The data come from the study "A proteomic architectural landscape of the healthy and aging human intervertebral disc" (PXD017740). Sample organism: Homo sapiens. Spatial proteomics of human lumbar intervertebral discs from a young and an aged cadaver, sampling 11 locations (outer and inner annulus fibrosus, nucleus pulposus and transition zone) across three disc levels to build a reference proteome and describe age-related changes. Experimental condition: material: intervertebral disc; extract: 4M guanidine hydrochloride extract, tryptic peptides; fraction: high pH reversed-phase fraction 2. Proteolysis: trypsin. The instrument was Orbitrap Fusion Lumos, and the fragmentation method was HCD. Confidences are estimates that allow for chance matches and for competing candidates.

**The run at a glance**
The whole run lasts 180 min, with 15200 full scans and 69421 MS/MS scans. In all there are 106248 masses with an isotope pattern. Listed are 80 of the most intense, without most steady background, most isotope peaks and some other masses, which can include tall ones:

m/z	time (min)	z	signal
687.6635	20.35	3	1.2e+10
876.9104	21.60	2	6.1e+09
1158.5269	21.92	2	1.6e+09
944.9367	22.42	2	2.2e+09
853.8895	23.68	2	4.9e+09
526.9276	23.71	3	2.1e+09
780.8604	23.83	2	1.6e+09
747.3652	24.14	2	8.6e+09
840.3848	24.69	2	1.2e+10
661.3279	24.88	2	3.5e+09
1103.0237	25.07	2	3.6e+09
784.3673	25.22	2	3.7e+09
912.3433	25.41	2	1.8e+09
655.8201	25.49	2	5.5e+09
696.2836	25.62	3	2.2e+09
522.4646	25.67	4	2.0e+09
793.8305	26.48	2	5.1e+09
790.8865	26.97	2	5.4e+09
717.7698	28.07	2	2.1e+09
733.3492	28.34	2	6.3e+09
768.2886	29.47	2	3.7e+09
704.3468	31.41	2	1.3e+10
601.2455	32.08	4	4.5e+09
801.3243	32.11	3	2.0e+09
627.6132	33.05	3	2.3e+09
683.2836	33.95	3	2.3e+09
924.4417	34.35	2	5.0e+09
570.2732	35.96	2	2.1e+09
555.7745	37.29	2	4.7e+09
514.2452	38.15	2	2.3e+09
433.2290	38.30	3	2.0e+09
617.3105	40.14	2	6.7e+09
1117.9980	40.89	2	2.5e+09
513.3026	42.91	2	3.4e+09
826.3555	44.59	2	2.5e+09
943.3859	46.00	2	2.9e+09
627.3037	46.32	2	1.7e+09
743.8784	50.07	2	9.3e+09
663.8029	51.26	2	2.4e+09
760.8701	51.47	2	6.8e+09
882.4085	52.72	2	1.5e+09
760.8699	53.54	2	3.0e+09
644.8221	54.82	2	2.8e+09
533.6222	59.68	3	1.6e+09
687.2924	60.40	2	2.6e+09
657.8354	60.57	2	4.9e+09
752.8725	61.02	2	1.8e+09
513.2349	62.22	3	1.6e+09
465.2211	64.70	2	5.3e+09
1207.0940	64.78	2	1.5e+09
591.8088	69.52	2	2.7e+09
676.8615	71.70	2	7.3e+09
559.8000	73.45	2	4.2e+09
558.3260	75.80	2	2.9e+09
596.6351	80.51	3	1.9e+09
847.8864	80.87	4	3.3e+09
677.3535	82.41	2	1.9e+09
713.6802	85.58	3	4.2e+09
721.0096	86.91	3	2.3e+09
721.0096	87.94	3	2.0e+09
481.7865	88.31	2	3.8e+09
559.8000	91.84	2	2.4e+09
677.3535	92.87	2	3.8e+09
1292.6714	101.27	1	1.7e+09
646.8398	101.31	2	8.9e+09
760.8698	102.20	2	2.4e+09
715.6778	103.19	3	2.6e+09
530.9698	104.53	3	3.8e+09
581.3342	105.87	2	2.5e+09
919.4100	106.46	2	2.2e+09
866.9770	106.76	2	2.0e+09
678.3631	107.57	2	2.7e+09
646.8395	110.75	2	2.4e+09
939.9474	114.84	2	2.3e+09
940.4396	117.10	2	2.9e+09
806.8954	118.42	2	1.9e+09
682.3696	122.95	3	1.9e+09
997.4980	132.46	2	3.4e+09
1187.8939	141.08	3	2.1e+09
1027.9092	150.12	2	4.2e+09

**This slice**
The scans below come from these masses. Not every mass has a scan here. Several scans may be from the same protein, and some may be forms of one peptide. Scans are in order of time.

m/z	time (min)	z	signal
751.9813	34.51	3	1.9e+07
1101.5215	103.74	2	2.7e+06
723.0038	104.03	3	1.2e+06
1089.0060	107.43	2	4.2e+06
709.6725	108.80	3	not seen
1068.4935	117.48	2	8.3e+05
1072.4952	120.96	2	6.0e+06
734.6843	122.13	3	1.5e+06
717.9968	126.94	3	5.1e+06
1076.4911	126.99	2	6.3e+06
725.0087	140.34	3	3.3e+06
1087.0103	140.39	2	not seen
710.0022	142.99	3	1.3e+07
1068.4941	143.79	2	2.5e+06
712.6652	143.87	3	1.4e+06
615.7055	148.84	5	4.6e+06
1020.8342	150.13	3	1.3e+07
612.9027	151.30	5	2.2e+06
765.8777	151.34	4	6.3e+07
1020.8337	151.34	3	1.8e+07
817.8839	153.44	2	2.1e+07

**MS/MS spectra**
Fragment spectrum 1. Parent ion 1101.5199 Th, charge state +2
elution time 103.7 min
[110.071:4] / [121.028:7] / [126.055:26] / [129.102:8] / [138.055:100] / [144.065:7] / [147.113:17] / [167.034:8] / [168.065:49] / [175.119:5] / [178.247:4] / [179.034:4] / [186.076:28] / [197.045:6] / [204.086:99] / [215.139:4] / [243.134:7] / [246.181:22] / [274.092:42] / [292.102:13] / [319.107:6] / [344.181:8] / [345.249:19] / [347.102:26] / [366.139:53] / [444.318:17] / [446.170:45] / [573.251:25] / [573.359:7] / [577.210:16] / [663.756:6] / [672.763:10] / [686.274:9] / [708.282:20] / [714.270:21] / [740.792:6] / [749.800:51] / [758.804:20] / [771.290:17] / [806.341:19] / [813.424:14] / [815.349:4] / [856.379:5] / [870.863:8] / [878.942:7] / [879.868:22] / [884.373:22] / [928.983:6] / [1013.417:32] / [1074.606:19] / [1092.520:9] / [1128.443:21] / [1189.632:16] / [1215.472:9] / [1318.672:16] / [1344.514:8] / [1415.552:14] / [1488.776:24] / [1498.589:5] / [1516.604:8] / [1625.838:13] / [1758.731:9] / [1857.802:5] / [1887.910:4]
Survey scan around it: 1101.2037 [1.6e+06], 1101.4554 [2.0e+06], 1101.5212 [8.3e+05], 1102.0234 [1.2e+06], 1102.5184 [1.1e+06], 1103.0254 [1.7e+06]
What it could be:
- C(+57.02)E(+57.02)VMHGIEDSEATLEVVVK (weak, 60%)
- (+57.02)-C(+57.02)EVMHGIEDSEATLEVVVK (very weak, 10%)
- something else (very weak, 30%)
Same sequence; the site is what is uncertain.
Assignments for the leading candidate:
- b13-H2O^2, 749.800
- b3, 446.170
- b8, 1013.417
- b2, 347.102
- y14, 1488.776
- b7, 884.373
- b15^2, 879.868
- y2, 246.181
- b9, 1128.443
- b5, 714.270
- b13^2, 758.804
- b12^2, 708.282
- y3, 345.249
- b14-H2O^2, 806.341
- y10, 1074.606
- b6, 771.290
- y1, 147.113
- y4, 444.318
- y12, 1318.672
- b4, 577.210
- y11, 1189.632
- y15^2, 813.424
- b12, 1415.552
- y15, 1625.838
- b11^2, 672.763
- precursor-H2O^2, 1092.520
- b10, 1215.472
- a5, 686.274
- b15, 1758.731
- b11, 1344.514
- b15-H2O^2, 870.863
- internal-TLE, 344.181
- y1-H2O, 129.102
- b13, 1516.604
- y16^2, 878.942
- internal-IE, 243.134
- y5, 573.359
- a2, 319.107
- b11-H2O^2, 663.756
- b16, 1857.802
- b13-H2O, 1498.589
- a7, 856.379
- internal-TL, 215.139
- imm(H), 110.071
- b14^2, 815.349

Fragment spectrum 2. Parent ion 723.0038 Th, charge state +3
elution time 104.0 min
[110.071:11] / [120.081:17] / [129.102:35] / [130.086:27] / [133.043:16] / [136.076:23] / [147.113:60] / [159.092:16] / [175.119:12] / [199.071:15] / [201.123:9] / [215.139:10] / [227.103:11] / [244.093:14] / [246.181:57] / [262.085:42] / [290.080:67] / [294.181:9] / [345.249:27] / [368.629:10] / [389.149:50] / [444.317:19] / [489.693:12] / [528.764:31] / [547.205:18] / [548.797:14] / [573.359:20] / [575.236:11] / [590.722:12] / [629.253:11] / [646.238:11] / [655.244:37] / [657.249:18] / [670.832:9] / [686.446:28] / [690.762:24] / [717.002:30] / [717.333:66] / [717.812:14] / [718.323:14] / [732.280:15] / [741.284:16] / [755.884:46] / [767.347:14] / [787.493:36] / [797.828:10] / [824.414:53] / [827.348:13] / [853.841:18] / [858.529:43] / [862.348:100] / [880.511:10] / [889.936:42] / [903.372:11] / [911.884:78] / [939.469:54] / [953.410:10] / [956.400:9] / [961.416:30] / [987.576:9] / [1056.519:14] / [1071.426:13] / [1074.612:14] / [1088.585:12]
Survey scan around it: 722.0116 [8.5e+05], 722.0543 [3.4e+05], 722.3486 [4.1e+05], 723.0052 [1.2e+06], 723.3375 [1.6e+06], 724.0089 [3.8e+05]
What it could be:
- C(+57.02)EVMHGIEDSEATLEVVVK + a sodium ion in place of a proton (+21.982 Da) (site open) (strong, 90%)
Assignments:
- b15^2, 862.348
- b16^2, 911.884
- b2, 290.080
- precursor-NH3^3, 717.333
- y1, 147.113
- y2, 246.181
- y17^2, 939.469
- y15^2, 824.414
- b3, 389.149
- y14^2, 755.884
- y8, 858.529
- y16^2, 889.936
- a2, 262.085
- b11^2, 655.244
- y7, 787.493
- y1-H2O, 129.102
- precursor-H2O^3, 717.002
- b17^2, 961.416
- y6, 686.446
- y1-NH3, 130.086
- y3, 345.249
- b12^2, 690.762
- y5, 573.359
- y4, 444.317
- b9^2, 547.205
- b5, 657.249
- b13^2, 741.284
- a1, 133.043
- b13-H2O^2, 732.280
- y10, 1074.612
- b7, 827.348
- b10^2, 590.722
- imm(H), 110.071
- b11-H2O^2, 646.238
- a5, 629.253
- b14^2, 797.828
- internal-TL, 215.139
- b8, 956.400
- y12^2, 670.832
- y9, 987.576

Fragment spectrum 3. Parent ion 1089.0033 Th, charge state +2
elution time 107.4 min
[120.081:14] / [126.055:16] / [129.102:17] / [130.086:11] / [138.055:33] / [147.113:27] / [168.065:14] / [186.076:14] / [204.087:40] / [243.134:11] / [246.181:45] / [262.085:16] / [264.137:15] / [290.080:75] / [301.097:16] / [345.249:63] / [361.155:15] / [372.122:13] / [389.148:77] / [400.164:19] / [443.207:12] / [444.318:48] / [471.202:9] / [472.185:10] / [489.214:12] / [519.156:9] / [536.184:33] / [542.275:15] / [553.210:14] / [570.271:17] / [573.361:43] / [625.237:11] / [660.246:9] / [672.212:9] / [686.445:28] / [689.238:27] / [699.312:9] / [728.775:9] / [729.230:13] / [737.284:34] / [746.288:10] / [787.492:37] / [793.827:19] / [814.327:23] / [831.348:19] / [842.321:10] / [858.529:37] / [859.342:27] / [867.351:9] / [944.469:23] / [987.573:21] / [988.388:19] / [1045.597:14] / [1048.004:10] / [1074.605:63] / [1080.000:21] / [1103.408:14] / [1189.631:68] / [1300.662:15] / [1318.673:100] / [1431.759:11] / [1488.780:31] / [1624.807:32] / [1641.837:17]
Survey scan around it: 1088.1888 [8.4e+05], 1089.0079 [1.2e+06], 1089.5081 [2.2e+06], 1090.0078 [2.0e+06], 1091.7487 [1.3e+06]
Compared with scan 2, this peptide measures about 10.00 Da heavier. The peaks in common include scan 2's y3, y4, y5, y6, y7, y8, y9 and y10. Shifted by that mass, divided by the ion's charge: that scan's b11^2 to 660.246, b13^2 to 746.288, b15^2 to 867.351, y17^2 to 944.469.
What it could be:
- C(+57.02)EVM(+15.99)H(+15.99)GIEDSEATLEVVVK (strong, 90%)
Assignments:
- y12, 1318.673
- b3, 389.148
- b2, 290.080
- y11, 1189.631
- y10, 1074.605
- y3, 345.249
- y4, 444.318
- y2, 246.181
- y5, 573.361
- y8, 858.529
- y7, 787.492
- b13-H2O^2, 737.284
- b4, 536.184
- y15-NH3, 1624.807
- y14, 1488.780
- y6, 686.445
- b5, 689.238
- b7, 859.342
- y1, 147.113
- y17^2, 944.469
- y9, 987.573
- precursor-H2O^2, 1080.000
- internal-VM(+15.99)H(+15.99), 400.164
- b8, 988.388
- b14-H2O^2, 793.827
- a7, 831.348
- y1-H2O, 129.102
- y15, 1641.837
- internal-M(+15.99)H(+15.99), 301.097
- a2, 262.085
- y12-H2O, 1300.662
- a3, 361.155
- b9, 1103.408
- internal-IE, 243.134
- y13, 1431.759
- b5-CH4SO, 625.237
- y1-NH3, 130.086
- b13^2, 746.288
- b4-CH4SO, 472.185
- internal-M(+15.99)H(+15.99)GI, 471.202
- b11^2, 660.246
- b15^2, 867.351

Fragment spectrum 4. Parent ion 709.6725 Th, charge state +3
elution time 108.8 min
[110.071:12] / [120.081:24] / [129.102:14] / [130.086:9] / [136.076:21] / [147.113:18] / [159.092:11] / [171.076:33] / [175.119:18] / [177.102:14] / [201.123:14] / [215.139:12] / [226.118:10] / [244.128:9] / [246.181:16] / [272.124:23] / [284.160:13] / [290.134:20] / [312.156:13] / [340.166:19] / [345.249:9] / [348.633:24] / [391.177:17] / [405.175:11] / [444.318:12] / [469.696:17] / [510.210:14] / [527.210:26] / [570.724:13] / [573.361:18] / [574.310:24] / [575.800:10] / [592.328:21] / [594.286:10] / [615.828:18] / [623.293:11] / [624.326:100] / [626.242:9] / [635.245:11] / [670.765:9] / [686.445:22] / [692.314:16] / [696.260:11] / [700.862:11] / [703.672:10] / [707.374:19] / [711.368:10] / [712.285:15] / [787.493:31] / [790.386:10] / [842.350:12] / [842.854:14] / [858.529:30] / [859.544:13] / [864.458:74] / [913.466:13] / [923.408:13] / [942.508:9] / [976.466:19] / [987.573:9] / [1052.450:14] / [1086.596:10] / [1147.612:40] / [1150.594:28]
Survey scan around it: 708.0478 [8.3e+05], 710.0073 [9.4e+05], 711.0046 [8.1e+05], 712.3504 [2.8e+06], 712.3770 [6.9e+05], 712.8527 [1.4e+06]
Against scan 2, this peptide measures about 39.99 Da lighter. The peaks in common include scan 2's y2, y3, y4, y5, y6, y7, y8 and y9. Moved by the same mass, divided by the ion's charge: that scan's b9^2 to 527.210, b10^2 to 570.724, b11^2 to 635.245, b12^2 to 670.765, b15^2 to 842.350.
What it could be:
- C(+57.02)E(-18.01)VMHGIEDSEATLEVVVK (moderate, 80%)
- something else (very weak, 20%)
Assignments:
- y7, 787.493
- y8, 858.529
- b9^2, 527.210
- b6^2, 348.633
- y6, 686.445
- y13-H2O^2, 707.374
- y5, 573.361
- y1, 147.113
- b8^2, 469.696
- y2, 246.181
- b13-H2O^2, 712.285
- b15^2 13C, 842.854
- y1-H2O, 129.102
- b10^2, 570.724
- y4, 444.318
- b15^2, 842.350
- imm(H), 110.071
- b7^2, 405.175
- b11^2, 635.245
- b6, 696.260
- precursor-H2O^3, 703.672
- y3, 345.249
- b11-H2O^2, 626.242
- b12^2, 670.765
- y1-NH3, 130.086
- y9, 987.573

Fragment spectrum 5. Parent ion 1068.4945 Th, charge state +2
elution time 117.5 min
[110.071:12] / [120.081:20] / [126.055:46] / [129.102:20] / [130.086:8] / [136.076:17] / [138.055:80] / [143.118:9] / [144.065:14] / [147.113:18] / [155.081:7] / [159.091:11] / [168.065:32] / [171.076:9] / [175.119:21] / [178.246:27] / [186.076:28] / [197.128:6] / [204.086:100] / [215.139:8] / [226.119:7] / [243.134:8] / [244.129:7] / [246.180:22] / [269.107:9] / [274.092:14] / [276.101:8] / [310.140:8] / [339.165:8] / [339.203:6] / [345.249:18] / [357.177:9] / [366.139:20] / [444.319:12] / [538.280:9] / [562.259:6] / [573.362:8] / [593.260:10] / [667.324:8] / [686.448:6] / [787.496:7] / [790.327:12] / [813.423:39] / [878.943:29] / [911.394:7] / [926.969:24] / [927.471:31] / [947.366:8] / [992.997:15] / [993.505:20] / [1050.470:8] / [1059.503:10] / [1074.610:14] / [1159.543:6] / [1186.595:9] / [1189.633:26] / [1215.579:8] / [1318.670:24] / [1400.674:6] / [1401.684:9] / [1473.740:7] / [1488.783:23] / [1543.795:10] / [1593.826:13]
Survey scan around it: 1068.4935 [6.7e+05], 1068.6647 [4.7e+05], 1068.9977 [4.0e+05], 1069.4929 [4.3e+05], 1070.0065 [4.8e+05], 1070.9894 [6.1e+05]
Relative to scan 2, this peptide measures about 31.02 Da lighter. The peaks in common include that scan's y1, y2, y3, y4, y5, y6, y7 and y10.
What it could be:
- C(+47.98)EVMHGIEDSEATLEVVVK (strong, 85%)
- something else (very weak, 15%)
Assignments:
- y15^2, 813.423
- y16^2, 878.943
- y11, 1189.633
- y12, 1318.670
- y14, 1488.783
- y2, 246.180
- y18^2 13C, 993.505
- y1-H2O, 129.102
- y1, 147.113
- y3, 345.249
- y18^2, 992.997
- y10, 1074.610
- imm(H), 110.071
- y4, 444.319
- precursor-H2O^2, 1059.503
- b8, 947.366
- y5, 573.362
- y1-NH3, 130.086
- y7, 787.496
- y6, 686.448

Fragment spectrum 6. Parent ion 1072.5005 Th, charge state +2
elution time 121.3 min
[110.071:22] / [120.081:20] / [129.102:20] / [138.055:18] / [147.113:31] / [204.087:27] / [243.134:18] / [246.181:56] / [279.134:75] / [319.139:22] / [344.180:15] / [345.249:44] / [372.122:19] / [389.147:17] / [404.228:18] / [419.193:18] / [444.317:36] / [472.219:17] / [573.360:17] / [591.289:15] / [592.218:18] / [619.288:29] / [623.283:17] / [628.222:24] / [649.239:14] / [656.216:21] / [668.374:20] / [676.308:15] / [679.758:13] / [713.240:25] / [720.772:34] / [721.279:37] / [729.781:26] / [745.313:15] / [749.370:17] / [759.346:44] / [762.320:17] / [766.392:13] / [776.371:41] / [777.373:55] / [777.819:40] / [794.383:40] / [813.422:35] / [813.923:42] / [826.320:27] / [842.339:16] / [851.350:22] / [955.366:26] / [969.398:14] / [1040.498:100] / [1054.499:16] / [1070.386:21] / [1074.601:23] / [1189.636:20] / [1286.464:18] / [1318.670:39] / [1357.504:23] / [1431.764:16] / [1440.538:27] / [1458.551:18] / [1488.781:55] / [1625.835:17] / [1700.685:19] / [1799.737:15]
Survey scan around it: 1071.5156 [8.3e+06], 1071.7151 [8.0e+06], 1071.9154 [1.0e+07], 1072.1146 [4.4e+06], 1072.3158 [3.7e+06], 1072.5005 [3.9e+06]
Relative to scan 3, this peptide measures about 33.01 Da lighter. The peaks in common include scan 3's y3, y4, y5, y10, y11, y12, y13 and y14. Shifted by that mass, divided by the ion's charge: that scan's b7 to 826.320, b8 to 955.366, b9 to 1070.386, b13^2 to 729.781.
What it could be:
- C(+39.99)EVM(+15.99)HGIEDSEATLEVVVK (moderate, 70%)
- something else (very weak, 30%)
Assignments:
- precursor-CH4SO^2, 1040.498
- y2, 246.181
- y14, 1488.781
- y3, 345.249
- y15^2 13C, 813.923
- y12, 1318.670
- b13-H2O^2 13C, 721.279
- y4, 444.317
- y15^2, 813.422
- b13-H2O^2, 720.772
- y1, 147.113
- b7, 826.320
- b13-H2O, 1440.538
- b8, 955.366
- b13^2, 729.781
- b6, 713.240
- a5, 628.222
- b12, 1357.504
- y10, 1074.601
- imm(H), 110.071
- b9, 1070.386
- b5, 656.216
- y11, 1189.636
- y1-H2O, 129.102
- b15, 1700.685
- b3, 372.122
- b13, 1458.551
- internal-IE, 243.134
- b5-CH4SO, 592.218
- b11, 1286.464
- y15, 1625.835
- y5, 573.360
- b7-CH4SO, 762.320
- y13, 1431.764
- b16, 1799.737
- internal-TLE, 344.180
- b6-CH4SO, 649.239

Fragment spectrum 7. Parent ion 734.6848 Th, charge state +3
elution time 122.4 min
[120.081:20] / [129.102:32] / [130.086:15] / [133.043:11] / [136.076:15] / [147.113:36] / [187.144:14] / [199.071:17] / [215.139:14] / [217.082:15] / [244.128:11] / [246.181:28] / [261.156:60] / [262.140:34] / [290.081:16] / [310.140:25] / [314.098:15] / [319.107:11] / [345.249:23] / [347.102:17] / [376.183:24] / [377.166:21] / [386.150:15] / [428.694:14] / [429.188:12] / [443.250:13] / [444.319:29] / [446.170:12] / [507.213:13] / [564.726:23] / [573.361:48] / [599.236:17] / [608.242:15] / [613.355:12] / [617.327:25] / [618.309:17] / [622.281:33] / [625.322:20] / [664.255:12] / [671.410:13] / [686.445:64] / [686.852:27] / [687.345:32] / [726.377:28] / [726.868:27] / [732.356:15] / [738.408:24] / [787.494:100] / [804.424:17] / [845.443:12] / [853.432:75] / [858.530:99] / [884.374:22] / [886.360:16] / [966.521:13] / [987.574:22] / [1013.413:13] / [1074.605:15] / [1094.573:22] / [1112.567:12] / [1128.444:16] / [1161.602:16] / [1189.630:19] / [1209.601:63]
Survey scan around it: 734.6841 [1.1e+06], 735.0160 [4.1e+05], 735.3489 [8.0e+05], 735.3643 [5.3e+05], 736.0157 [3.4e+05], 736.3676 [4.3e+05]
What it could be:
- (+57.02)-C(+57.02)EVMHGIEDSEATLEVVVK (very weak, 35%)
- C(+57.02)E(+57.02)VMHGIEDSEATLEVVVK (very weak, 30%)
- something else (very weak, 35%)
Same sequence; the site is what is uncertain.
Assignments for the leading candidate:
- y7, 787.494
- y8, 858.530
- y6, 686.445
- y5, 573.361
- y1, 147.113
- y1-H2O, 129.102
- y4, 444.319
- y2, 246.181
- b9^2, 564.726
- y3, 345.249
- y9, 987.574
- b7, 884.374
- y11, 1189.630
- b2, 347.102
- y15-H2O^2, 804.424
- b10-H2O^2, 599.236
- internal-SE-H2O, 199.071
- b9, 1128.444
- y10, 1074.605
- b10^2, 608.242
- b6^2, 386.150
- y1-NH3, 130.086
- internal-SE, 217.082
- internal-TL-CO, 187.144
- internal-TL, 215.139
- internal-TLEV, 443.250
- b8, 1013.413
- b8^2, 507.213
- b3, 446.170
- imm(C(cam)), 133.043
- a2, 319.107

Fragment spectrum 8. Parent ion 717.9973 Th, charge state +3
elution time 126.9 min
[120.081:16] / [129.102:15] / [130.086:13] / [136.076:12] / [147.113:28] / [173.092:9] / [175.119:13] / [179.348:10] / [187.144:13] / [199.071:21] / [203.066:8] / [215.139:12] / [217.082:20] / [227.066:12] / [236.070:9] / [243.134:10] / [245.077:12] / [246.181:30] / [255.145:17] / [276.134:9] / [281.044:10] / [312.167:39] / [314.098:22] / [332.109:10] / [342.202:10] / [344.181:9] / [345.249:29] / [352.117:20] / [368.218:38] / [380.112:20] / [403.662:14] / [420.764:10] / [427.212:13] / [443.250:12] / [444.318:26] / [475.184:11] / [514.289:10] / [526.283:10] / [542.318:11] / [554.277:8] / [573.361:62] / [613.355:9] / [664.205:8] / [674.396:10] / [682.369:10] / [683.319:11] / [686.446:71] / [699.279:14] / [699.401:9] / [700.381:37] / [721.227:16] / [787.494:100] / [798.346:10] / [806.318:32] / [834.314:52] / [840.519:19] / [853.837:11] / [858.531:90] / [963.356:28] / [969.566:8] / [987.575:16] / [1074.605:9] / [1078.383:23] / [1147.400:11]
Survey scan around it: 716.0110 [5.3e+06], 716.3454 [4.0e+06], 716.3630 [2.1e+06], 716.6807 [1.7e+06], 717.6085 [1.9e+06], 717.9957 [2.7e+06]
Compared with scan 5, the neutral mass is about 16.00 Da heavier. The peaks in common include scan 5's y1, y2, y3, y4, y5, y6, y7 and y10. Moved by the same mass: that scan's b8 to 963.356.
What it could be:
- C(+47.98)EVM(+15.99)HGIEDSEATLEVVVK (strong, 85%)
- something else (very weak, 15%)
Assignments:
- y7, 787.494
- y8, 858.531
- y6, 686.446
- y5, 573.361
- b7, 834.314
- a7, 806.318
- y2, 246.181
- y3, 345.249
- y1, 147.113
- b8, 963.356
- y4, 444.318
- b9, 1078.383
- internal-EDS-H2O, 314.098
- internal-SE-H2O, 199.071
- internal-SE, 217.082
- a3, 352.117
- b3, 380.112
- y8-H2O, 840.519
- b6, 721.227
- y9, 987.575
- y1-H2O, 129.102
- y1-NH3, 130.086
- internal-TL-CO, 187.144
- internal-ED, 245.077
- internal-TLEV, 443.250
- internal-ED-H2O, 227.066
- internal-TL, 215.139
- b10-H2O, 1147.400
- internal-LEV, 342.202
- internal-IE, 243.134
- y8-H2O^2, 420.764
- b2, 281.044
- internal-EDS, 332.109
- y10, 1074.605
- internal-AT, 173.092
- internal-TLE, 344.181
- b5, 664.205
- internal-DS, 203.066
- y9-H2O, 969.566

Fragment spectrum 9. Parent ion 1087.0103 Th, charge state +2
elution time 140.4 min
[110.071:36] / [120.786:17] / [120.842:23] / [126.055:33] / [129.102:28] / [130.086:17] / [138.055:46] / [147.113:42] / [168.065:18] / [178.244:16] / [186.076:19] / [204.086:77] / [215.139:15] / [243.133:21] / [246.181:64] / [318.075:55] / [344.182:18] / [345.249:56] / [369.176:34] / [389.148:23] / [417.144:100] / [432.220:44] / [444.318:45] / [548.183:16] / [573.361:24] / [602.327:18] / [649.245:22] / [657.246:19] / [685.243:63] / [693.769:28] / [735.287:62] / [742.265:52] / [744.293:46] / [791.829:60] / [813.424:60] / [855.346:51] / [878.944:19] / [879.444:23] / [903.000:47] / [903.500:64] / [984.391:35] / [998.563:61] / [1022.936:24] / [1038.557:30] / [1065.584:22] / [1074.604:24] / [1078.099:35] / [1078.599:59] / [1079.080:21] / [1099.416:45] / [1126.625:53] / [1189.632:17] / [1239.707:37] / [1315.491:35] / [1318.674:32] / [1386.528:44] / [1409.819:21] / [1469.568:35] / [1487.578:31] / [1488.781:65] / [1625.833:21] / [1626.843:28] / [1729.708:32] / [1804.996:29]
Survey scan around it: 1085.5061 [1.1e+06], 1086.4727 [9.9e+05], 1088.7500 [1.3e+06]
Relative to scan 3, this peptide measures about 3.99 Da lighter. Shared peaks include scan 3's y2, y3, y4, y5, y10, y11, y12 and y14. Moved by the same mass, divided by the ion's charge: that scan's b5 to 685.243, b7 to 855.346, b8 to 984.391, b9 to 1099.416, b13^2 to 744.293.
What it could be:
- (+27.99)-C(+57.02)EVMHGIEDSEATLEVVVK (moderate, 75%)
- something else (very weak, 25%)
Assignments:
- b3, 417.144
- y14, 1488.781
- y2, 246.181
- b5, 685.243
- b13-H2O^2, 735.287
- y15^2, 813.424
- b14-H2O^2, 791.829
- y3, 345.249
- b2, 318.075
- b6, 742.265
- b7, 855.346
- b13^2, 744.293
- b9, 1099.416
- y4, 444.318
- b12, 1386.528
- y1, 147.113
- imm(H), 110.071
- b11, 1315.491
- b8, 984.391
- b13-H2O, 1469.568
- b15, 1729.708
- y12, 1318.674
- b13, 1487.578
- y1-H2O, 129.102
- b12^2, 693.769
- y15 13C, 1626.843
- y5, 573.361
- y10, 1074.604
- a3, 389.148
- y16^2 13C, 879.444
- b11-H2O^2, 649.245
- internal-IE, 243.133
- y15, 1625.833
- y16^2, 878.944
- a5, 657.246
- internal-TLE, 344.182
- y11, 1189.632
- y1-NH3, 130.086
- b4, 548.183
- internal-TL, 215.139

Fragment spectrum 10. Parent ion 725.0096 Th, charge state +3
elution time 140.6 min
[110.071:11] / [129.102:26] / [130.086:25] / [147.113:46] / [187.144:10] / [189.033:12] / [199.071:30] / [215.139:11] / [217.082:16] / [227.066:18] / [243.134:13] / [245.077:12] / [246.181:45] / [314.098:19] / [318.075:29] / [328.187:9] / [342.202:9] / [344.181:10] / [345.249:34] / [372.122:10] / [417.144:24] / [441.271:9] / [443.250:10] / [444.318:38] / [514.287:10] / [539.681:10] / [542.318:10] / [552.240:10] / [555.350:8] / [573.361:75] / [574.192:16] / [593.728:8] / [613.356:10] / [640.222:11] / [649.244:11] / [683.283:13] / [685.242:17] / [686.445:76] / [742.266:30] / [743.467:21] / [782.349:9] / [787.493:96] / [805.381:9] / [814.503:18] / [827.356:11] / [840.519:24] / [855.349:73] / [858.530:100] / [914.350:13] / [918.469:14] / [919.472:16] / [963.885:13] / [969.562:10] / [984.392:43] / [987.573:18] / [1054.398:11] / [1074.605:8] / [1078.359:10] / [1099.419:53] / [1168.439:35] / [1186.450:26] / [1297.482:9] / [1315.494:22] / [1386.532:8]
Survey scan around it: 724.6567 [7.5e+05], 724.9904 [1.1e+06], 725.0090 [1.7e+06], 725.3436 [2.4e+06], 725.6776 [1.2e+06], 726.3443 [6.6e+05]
Compared with scan 3, the neutral mass is about 3.99 Da lighter. Shared peaks include scan 3's y3, y4, y5, y6, y7, y8, y9 and y10. Moved by the same mass: scan 3's b5 to 685.242, b7 to 855.349, b8 to 984.392, b9 to 1099.419.
What it could be:
- (+27.99)-C(+57.02)EVMHGIEDSEATLEVVVK (strong, 90%)
Assignments:
- y8, 858.530
- y7, 787.493
- y6, 686.445
- y5, 573.361
- b7, 855.349
- b9, 1099.419
- y1, 147.113
- y2, 246.181
- b8, 984.392
- y4, 444.318
- b10-H2O, 1168.439
- y3, 345.249
- b6, 742.266
- internal-SE-H2O, 199.071
- b2, 318.075
- b10, 1186.450
- y1-H2O, 129.102
- y1-NH3, 130.086
- y8-H2O, 840.519
- b3, 417.144
- b11, 1315.494
- y9, 987.573
- internal-ED-H2O, 227.066
- b5, 685.242
- internal-SE, 217.082
- y17-H2O^2, 919.472
- internal-IE, 243.134
- b1, 189.033
- internal-ED, 245.077
- imm(H), 110.071
- internal-TL, 215.139
- b11-H2O^2, 649.244
- a7, 827.356
- internal-TLEV, 443.250
- internal-TL-CO, 187.144
- y9-H2O, 969.562
- internal-TLE, 344.181
- internal-LEV, 342.202
- b11-H2O, 1297.482
- internal-LEVV, 441.271
- internal-EVV, 328.187
- y10, 1074.605
- y5-H2O, 555.350
- b12, 1386.532
- b10^2, 593.728

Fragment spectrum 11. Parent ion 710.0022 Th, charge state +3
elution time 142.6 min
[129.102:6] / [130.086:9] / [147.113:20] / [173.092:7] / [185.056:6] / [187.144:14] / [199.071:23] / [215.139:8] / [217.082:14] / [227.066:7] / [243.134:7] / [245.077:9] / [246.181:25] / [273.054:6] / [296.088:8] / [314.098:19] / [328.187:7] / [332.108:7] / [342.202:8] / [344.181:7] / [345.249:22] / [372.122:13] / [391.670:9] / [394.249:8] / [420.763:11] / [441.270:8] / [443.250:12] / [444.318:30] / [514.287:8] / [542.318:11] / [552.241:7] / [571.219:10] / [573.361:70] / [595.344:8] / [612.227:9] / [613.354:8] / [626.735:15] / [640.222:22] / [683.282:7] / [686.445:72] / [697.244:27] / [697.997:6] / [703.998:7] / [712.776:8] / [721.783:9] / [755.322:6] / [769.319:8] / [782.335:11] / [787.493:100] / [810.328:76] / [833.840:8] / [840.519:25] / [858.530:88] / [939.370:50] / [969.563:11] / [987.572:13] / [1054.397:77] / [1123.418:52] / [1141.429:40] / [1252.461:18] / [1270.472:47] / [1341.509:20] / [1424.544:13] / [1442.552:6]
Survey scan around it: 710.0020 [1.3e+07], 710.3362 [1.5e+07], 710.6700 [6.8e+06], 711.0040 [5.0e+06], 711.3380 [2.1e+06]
Relative to scan 5, this peptide measures about 7.99 Da lighter. Recurring here: that scan's y1, y2, y3, y4, y5, y6 and y7. Moved by the same mass: scan 5's b8 to 939.370.
What it could be:
- C(+39.99)EVMHGIEDSEATLEVVVK (moderate, 75%)
- something else (very weak, 25%)
Assignments:
- y7, 787.493
- y8, 858.530
- b9, 1054.397
- b7, 810.328
- y6, 686.445
- y5, 573.361
- b10-H2O, 1123.418
- b8, 939.370
- b11, 1270.472
- b10, 1141.429
- y4, 444.318
- b6, 697.244
- y2, 246.181
- y8-H2O, 840.519
- internal-SE-H2O, 199.071
- b5, 640.222
- y3, 345.249
- y1, 147.113
- b12, 1341.509
- internal-EDS-H2O, 314.098
- b11-H2O, 1252.461
- b11-H2O^2, 626.735
- internal-SE, 217.082
- internal-TL-CO, 187.144
- y9, 987.572
- b13-H2O, 1424.544
- b3, 372.122
- internal-TLEV, 443.250
- a7, 782.335
- y8-H2O^2, 420.763
- y9-H2O, 969.563
- b10^2, 571.219
- b13^2, 721.783
- a5, 612.227
- internal-ED, 245.077
- y1-NH3, 130.086
- b15-H2O^2, 833.840
- b13-H2O^2, 712.776
- b14-H2O^2, 769.319
- internal-LEVV, 441.270
- internal-LEV, 342.202
- y7^2, 394.249
- internal-TL, 215.139
- internal-AT, 173.092
- internal-IE, 243.134
- internal-TLE, 344.181
- internal-ED-H2O, 227.066
- internal-EVV, 328.187
- precursor-H2O^3, 703.998
- internal-EDS, 332.108
- y1-H2O, 129.102
- b13, 1442.552
- b2, 273.054

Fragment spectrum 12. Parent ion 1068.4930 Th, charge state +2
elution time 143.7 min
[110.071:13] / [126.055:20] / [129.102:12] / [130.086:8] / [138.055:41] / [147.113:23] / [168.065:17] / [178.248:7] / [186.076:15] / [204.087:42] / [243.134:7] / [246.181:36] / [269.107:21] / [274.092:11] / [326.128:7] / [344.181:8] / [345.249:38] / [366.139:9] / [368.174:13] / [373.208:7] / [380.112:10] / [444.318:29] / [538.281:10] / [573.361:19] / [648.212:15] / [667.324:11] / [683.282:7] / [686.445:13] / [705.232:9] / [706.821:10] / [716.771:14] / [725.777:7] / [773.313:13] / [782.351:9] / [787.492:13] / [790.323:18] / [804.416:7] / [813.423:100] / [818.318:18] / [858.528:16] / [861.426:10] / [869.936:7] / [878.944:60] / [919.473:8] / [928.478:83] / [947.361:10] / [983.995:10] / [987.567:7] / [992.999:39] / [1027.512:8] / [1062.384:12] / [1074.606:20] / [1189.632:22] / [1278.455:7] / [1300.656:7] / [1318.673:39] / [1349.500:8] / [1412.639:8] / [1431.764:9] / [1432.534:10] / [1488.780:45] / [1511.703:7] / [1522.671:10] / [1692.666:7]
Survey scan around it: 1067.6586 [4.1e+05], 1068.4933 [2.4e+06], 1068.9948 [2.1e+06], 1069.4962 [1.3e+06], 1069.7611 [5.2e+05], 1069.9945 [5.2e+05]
The same precursor as scan 5, but 26 min later. Shared peaks include scan 5's y7, y10, y11, y12, y14, y15^2, y16^2 and y18^2.
What it could be:
- C(+47.98)EVMHGIEDSEATLEVVVK (strong, 90%)
Assignments:
- y15^2, 813.423
- y17^2, 928.478
- y16^2, 878.944
- y14, 1488.780
- y18^2, 992.999
- y12, 1318.673
- y3, 345.249
- y2, 246.181
- y4, 444.318
- y1, 147.113
- y11, 1189.632
- internal-MH, 269.107
- y10, 1074.606
- y5, 573.361
- a7, 790.323
- b7, 818.318
- y8, 858.528
- b5, 648.212
- b13-H2O^2, 716.771
- imm(H), 110.071
- y7, 787.492
- y6, 686.445
- internal-VMH, 368.174
- b14-H2O^2, 773.313
- b9, 1062.384
- y1-H2O, 129.102
- b13-H2O, 1432.534
- y18-H2O^2, 983.995
- b3, 380.112
- b8, 947.361
- b6, 705.232
- y13, 1431.764
- b12, 1349.500
- y17-H2O^2, 919.473
- y1-NH3, 130.086
- internal-TLE, 344.181
- y15-H2O^2, 804.416
- internal-IE, 243.134
- b11, 1278.455
- internal-MHG, 326.128
- y9, 987.567
- b15, 1692.666
- y16-H2O^2, 869.936
- b13^2, 725.777
- y12-H2O, 1300.656

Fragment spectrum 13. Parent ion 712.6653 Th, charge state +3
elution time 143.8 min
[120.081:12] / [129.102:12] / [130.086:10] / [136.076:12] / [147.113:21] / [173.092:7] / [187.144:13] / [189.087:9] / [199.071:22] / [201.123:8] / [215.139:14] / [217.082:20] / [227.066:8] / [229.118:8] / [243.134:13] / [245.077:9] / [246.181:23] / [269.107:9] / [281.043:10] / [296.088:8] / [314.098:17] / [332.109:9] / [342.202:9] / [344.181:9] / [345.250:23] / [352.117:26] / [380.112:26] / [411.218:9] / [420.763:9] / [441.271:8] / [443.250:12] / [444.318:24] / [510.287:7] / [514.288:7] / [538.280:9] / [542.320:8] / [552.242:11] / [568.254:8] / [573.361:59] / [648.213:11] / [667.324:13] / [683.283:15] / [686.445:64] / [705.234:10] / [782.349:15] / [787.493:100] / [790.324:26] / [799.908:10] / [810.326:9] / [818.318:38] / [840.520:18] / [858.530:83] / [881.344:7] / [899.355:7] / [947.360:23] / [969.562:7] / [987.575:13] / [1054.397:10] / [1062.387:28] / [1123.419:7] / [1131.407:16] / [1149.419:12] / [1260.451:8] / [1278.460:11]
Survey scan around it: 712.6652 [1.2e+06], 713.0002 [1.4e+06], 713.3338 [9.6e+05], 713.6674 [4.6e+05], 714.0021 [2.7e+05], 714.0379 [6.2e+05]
The same neutral mass as scan 5, in a different charge state, but 26 min later. Recurring here: that scan's b8, y1, y2, y3, y4, y5, y6 and y7.
What it could be:
- C(+47.98)EVMHGIEDSEATLEVVVK (strong, 90%)
Assignments:
- y7, 787.493
- y8, 858.530
- y6, 686.445
- y5, 573.361
- b7, 818.318
- b9, 1062.387
- a3, 352.117
- b3, 380.112
- a7, 790.324
- y4, 444.318
- b8, 947.360
- y3, 345.250
- y2, 246.181
- internal-SE-H2O, 199.071
- y1, 147.113
- internal-SE, 217.082
- y8-H2O, 840.520
- internal-EDS-H2O, 314.098
- b10-H2O, 1131.407
- internal-TL, 215.139
- internal-TL-CO, 187.144
- y9, 987.575
- internal-IE, 243.134
- y1-H2O, 129.102
- internal-TLEV, 443.250
- b10, 1149.419
- b11, 1278.460
- b5, 648.213
- b2, 281.043
- y1-NH3, 130.086
- b6, 705.234
- internal-ED, 245.077
- internal-MH, 269.107
- internal-SE-CO, 189.087
- internal-EDS, 332.109
- internal-LEV, 342.202
- internal-TLE, 344.181
- y8-H2O^2, 420.763
- internal-LEVV, 441.271
- b11-H2O, 1260.451
- internal-EV, 229.118
- internal-EV-CO, 201.123
- internal-ED-H2O, 227.066
- y9-H2O, 969.562
- internal-AT, 173.092

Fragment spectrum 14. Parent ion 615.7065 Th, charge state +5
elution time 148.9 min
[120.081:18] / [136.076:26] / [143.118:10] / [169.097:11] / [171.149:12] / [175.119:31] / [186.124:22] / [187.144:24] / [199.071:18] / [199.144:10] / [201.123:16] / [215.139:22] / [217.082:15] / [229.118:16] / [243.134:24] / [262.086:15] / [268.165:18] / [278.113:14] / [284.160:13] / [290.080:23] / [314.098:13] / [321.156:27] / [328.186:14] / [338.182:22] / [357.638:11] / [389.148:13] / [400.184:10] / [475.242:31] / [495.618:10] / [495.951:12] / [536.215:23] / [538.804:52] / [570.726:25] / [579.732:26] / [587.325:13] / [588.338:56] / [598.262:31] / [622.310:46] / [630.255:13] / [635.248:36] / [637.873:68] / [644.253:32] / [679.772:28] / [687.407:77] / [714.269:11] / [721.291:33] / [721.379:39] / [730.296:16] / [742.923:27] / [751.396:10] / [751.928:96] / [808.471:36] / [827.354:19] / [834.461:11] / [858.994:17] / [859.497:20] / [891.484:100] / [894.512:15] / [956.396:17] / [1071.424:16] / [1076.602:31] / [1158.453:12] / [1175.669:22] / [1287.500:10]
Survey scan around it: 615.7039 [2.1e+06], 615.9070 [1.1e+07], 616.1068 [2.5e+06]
Compared with scan 2, this peptide measures about 907.51 Da heavier. Shared peaks include scan 2's b2, b3, b7 and b8.
What it could be:
- C(+57.02)EVMHGIEDSEATLEVVVK(+57.02)GIVFHYR (strong, 90%)
Assignments:
- y7, 891.484
- y12^2, 751.928
- y11^2, 687.407
- y10^2, 637.873
- y9^2, 588.338
- y8^2, 538.804
- y4, 622.310
- y5, 721.379
- b11-H2O^2, 635.248
- y13^2, 808.471
- b13-H2O^2, 721.291
- b11^2, 644.253
- y3, 475.242
- y8, 1076.602
- y1, 175.119
- b12^2, 679.772
- y2-NH3, 321.156
- y12-H2O^2, 742.923
- imm(Y), 136.076
- b10^2, 579.732
- b10-H2O^2, 570.726
- internal-TL-CO, 187.144
- internal-IE, 243.134
- b9^2, 536.215
- b2, 290.080
- internal-TL, 215.139
- y2, 338.182
- y9, 1175.669
- y14^2 13C, 859.497
- b7, 827.354
- internal-SE-H2O, 199.071
- imm(F), 120.081
- y14^2, 858.994
- b8, 956.396
- internal-EV-CO, 201.123
- internal-EV, 229.118
- b9, 1071.424
- b13^2, 730.296
- internal-SE, 217.082
- a2, 262.086
- y15^2, 894.512
- internal-EVV, 328.186
- b3, 389.148
- internal-VV-CO, 171.149
- b10, 1158.453
- y6, 834.461
- b6, 714.269
- b6^2, 357.638
- internal-VV, 199.144
- b11, 1287.500

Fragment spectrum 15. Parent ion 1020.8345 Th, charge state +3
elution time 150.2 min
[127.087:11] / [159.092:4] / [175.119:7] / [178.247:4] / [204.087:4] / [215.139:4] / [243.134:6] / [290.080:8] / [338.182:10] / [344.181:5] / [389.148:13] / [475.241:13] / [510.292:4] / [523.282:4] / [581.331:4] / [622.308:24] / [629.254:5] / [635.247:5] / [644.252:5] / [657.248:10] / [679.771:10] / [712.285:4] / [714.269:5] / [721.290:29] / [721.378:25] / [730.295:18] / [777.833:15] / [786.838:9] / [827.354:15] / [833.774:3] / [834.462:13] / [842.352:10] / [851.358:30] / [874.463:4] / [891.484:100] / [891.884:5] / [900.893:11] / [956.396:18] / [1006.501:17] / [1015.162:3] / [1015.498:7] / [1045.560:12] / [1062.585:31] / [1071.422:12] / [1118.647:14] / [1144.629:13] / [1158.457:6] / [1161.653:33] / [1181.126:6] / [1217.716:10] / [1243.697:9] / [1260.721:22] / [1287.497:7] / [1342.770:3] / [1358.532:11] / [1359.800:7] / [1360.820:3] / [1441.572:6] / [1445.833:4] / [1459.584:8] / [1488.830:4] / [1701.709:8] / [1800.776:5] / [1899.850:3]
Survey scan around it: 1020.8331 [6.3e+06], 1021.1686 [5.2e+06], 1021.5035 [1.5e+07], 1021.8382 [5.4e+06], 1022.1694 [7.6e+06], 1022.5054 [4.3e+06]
Compared with scan 14, this peptide measures about 14.01 Da lighter. Shared peaks include that scan's b13^2, y1, y2, y3, y4, y5, y6 and y7. Shifted by that mass, divided by the ion's charge: that scan's y8 to 1062.585, y9 to 1161.653, y9^2 to 581.331.
What it could be:
- C(+57.02)EVMHGIEDSEATLEVVVK(+43.01)GIVFHYR (strong, 90%)
Assignments:
- y7, 891.484
- y9, 1161.653
- y8, 1062.585
- b15^2, 851.358
- b13-H2O^2, 721.290
- y5, 721.378
- y4, 622.308
- y10, 1260.721
- b8, 956.396
- b13^2, 730.295
- b14-H2O^2, 777.833
- b7, 827.354
- y9-NH3, 1144.629
- b3, 389.148
- y3, 475.241
- y6, 834.462
- y8-NH3, 1045.560
- b9, 1071.422
- b16^2, 900.893
- b12, 1358.532
- b15-H2O^2, 842.352
- b12^2, 679.771
- y2, 338.182
- b5, 657.248
- y10-NH3, 1243.697
- b14^2, 786.838
- b2, 290.080
- b15, 1701.709
- b13, 1459.584
- precursor-NH3^3 13C, 1015.498
- y11, 1359.800
- y1, 175.119
- b11, 1287.497
- b13-H2O, 1441.572
- b10, 1158.457
- internal-IE, 243.134
- b16, 1800.776
- b6, 714.269
- b11-H2O^2, 635.247
- a5, 629.254
- b16-H2O^2, 891.884
- internal-TLE, 344.181
- b11^2, 644.252
- y9^2, 581.331
- internal-TL, 215.139
- y12, 1488.830
- y8-NH3^2, 523.282
- y7-NH3, 874.463
- y11-NH3, 1342.770
- b17, 1899.850
- precursor-NH3^3, 1015.162

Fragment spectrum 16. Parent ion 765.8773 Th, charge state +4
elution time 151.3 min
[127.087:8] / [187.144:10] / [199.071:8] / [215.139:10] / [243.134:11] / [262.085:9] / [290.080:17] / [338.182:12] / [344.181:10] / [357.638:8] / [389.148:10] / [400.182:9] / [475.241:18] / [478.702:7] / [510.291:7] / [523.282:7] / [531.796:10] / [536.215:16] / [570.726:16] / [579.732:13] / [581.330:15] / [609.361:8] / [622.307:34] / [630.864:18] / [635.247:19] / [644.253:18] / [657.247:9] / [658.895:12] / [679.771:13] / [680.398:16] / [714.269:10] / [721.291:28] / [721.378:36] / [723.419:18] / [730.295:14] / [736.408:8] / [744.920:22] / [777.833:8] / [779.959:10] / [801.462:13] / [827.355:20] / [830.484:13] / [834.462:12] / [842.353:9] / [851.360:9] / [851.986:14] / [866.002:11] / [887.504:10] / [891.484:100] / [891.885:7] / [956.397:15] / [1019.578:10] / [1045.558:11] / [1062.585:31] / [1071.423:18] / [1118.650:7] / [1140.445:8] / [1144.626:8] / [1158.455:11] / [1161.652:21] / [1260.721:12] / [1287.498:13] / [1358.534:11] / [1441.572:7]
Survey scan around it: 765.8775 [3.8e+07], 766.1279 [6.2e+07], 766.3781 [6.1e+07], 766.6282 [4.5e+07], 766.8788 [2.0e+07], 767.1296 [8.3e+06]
Same neutral mass as scan 15, at another charge. The peaks in common include that scan's y4, y5, y6, y7, y8, y9, y9^2 and y10.
What it could be:
- C(+57.02)EVMHGIEDSEATLEVVVK(+43.01)GIVFHYR (strong, 90%)
Assignments:
- y7, 891.484
- y5, 721.378
- y4, 622.307
- y8, 1062.585
- b13-H2O^2, 721.291
- y12^2, 744.920
- y9, 1161.652
- b7, 827.355
- b11-H2O^2, 635.247
- b9, 1071.423
- b11^2, 644.253
- y3, 475.241
- y10^2, 630.864
- b2, 290.080
- y11^2, 680.398
- b9^2, 536.215
- b10-H2O^2, 570.726
- y9^2, 581.330
- b8, 956.397
- b13^2, 730.295
- y14^2, 851.986
- b11, 1287.498
- b10^2, 579.732
- b12^2, 679.771
- y13^2, 801.462
- y2, 338.182
- y6, 834.462
- y10, 1260.721
- y8-NH3, 1045.558
- internal-IE, 243.134
- b10, 1158.455
- b12, 1358.534
- b3, 389.148
- y8^2, 531.796
- b6, 714.269
- internal-TL-CO, 187.144
- y15^2, 887.504
- internal-TL, 215.139
- internal-TLE, 344.181
- b15-H2O^2, 842.353
- a2, 262.085
- b5, 657.247
- b15^2, 851.360
- y9-NH3, 1144.626
- b10-H2O, 1140.445
- y12-NH3^2, 736.408
- b14-H2O^2, 777.833
- b6^2, 357.638
- b8^2, 478.702
- b16-H2O^2, 891.885
- y8-NH3^2, 523.282
- b13-H2O, 1441.572

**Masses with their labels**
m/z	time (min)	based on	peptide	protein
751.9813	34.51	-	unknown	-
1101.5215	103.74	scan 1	C(+57.02)E(+57.02)VMHGIEDSEATLEVVVK (uncertain)	ACAN, if the peptide is right
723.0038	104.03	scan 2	C(+57.02)EVMHGIEDSEATLEVVVK, carrying a sodium ion in place of a proton (+21.982 Da) at an undetermined site	ACAN
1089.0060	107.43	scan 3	C(+57.02)EVM(+15.99)H(+15.99)GIEDSEATLEVVVK	ACAN
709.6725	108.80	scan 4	C(+57.02)E(-18.01)VMHGIEDSEATLEVVVK (uncertain)	ACAN, if the peptide is right
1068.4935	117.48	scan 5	C(+47.98)EVMHGIEDSEATLEVVVK	ACAN
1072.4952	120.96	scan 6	C(+39.99)EVM(+15.99)HGIEDSEATLEVVVK (uncertain)	ACAN, if the peptide is right
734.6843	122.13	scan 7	(+57.02)-C(+57.02)EVMHGIEDSEATLEVVVK (only a guess)	ACAN, if the peptide is right
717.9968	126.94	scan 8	C(+47.98)EVM(+15.99)HGIEDSEATLEVVVK	ACAN
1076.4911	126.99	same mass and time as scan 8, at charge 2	C(+47.98)EVM(+15.99)HGIEDSEATLEVVVK	ACAN
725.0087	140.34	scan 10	(+27.99)-C(+57.02)EVMHGIEDSEATLEVVVK	ACAN
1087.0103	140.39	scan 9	(+27.99)-C(+57.02)EVMHGIEDSEATLEVVVK (uncertain)	ACAN, if the peptide is right
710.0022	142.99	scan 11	C(+39.99)EVMHGIEDSEATLEVVVK (uncertain)	ACAN, if the peptide is right
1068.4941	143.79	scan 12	C(+47.98)EVMHGIEDSEATLEVVVK	ACAN
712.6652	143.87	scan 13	C(+47.98)EVMHGIEDSEATLEVVVK	ACAN
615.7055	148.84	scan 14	C(+57.02)EVMHGIEDSEATLEVVVK(+57.02)GIVFHYR	ACAN
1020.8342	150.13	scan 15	C(+57.02)EVMHGIEDSEATLEVVVK(+43.01)GIVFHYR	ACAN
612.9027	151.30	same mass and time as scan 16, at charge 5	C(+57.02)EVMHGIEDSEATLEVVVK(+43.01)GIVFHYR	ACAN
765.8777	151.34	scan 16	C(+57.02)EVMHGIEDSEATLEVVVK(+43.01)GIVFHYR	ACAN
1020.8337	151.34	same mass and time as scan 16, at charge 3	C(+57.02)EVMHGIEDSEATLEVVVK(+43.01)GIVFHYR	ACAN
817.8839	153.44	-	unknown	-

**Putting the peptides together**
- Scans 2, 3, 5, 8, 10, 12, 13, 14, 15 and 16: 2 peptides of Aggrecan core protein (ACAN, P16112). These scans cover residues 133-158 of its 2530 residues. Scans 1, 4, 6, 7, 9 and 11 may belong here too.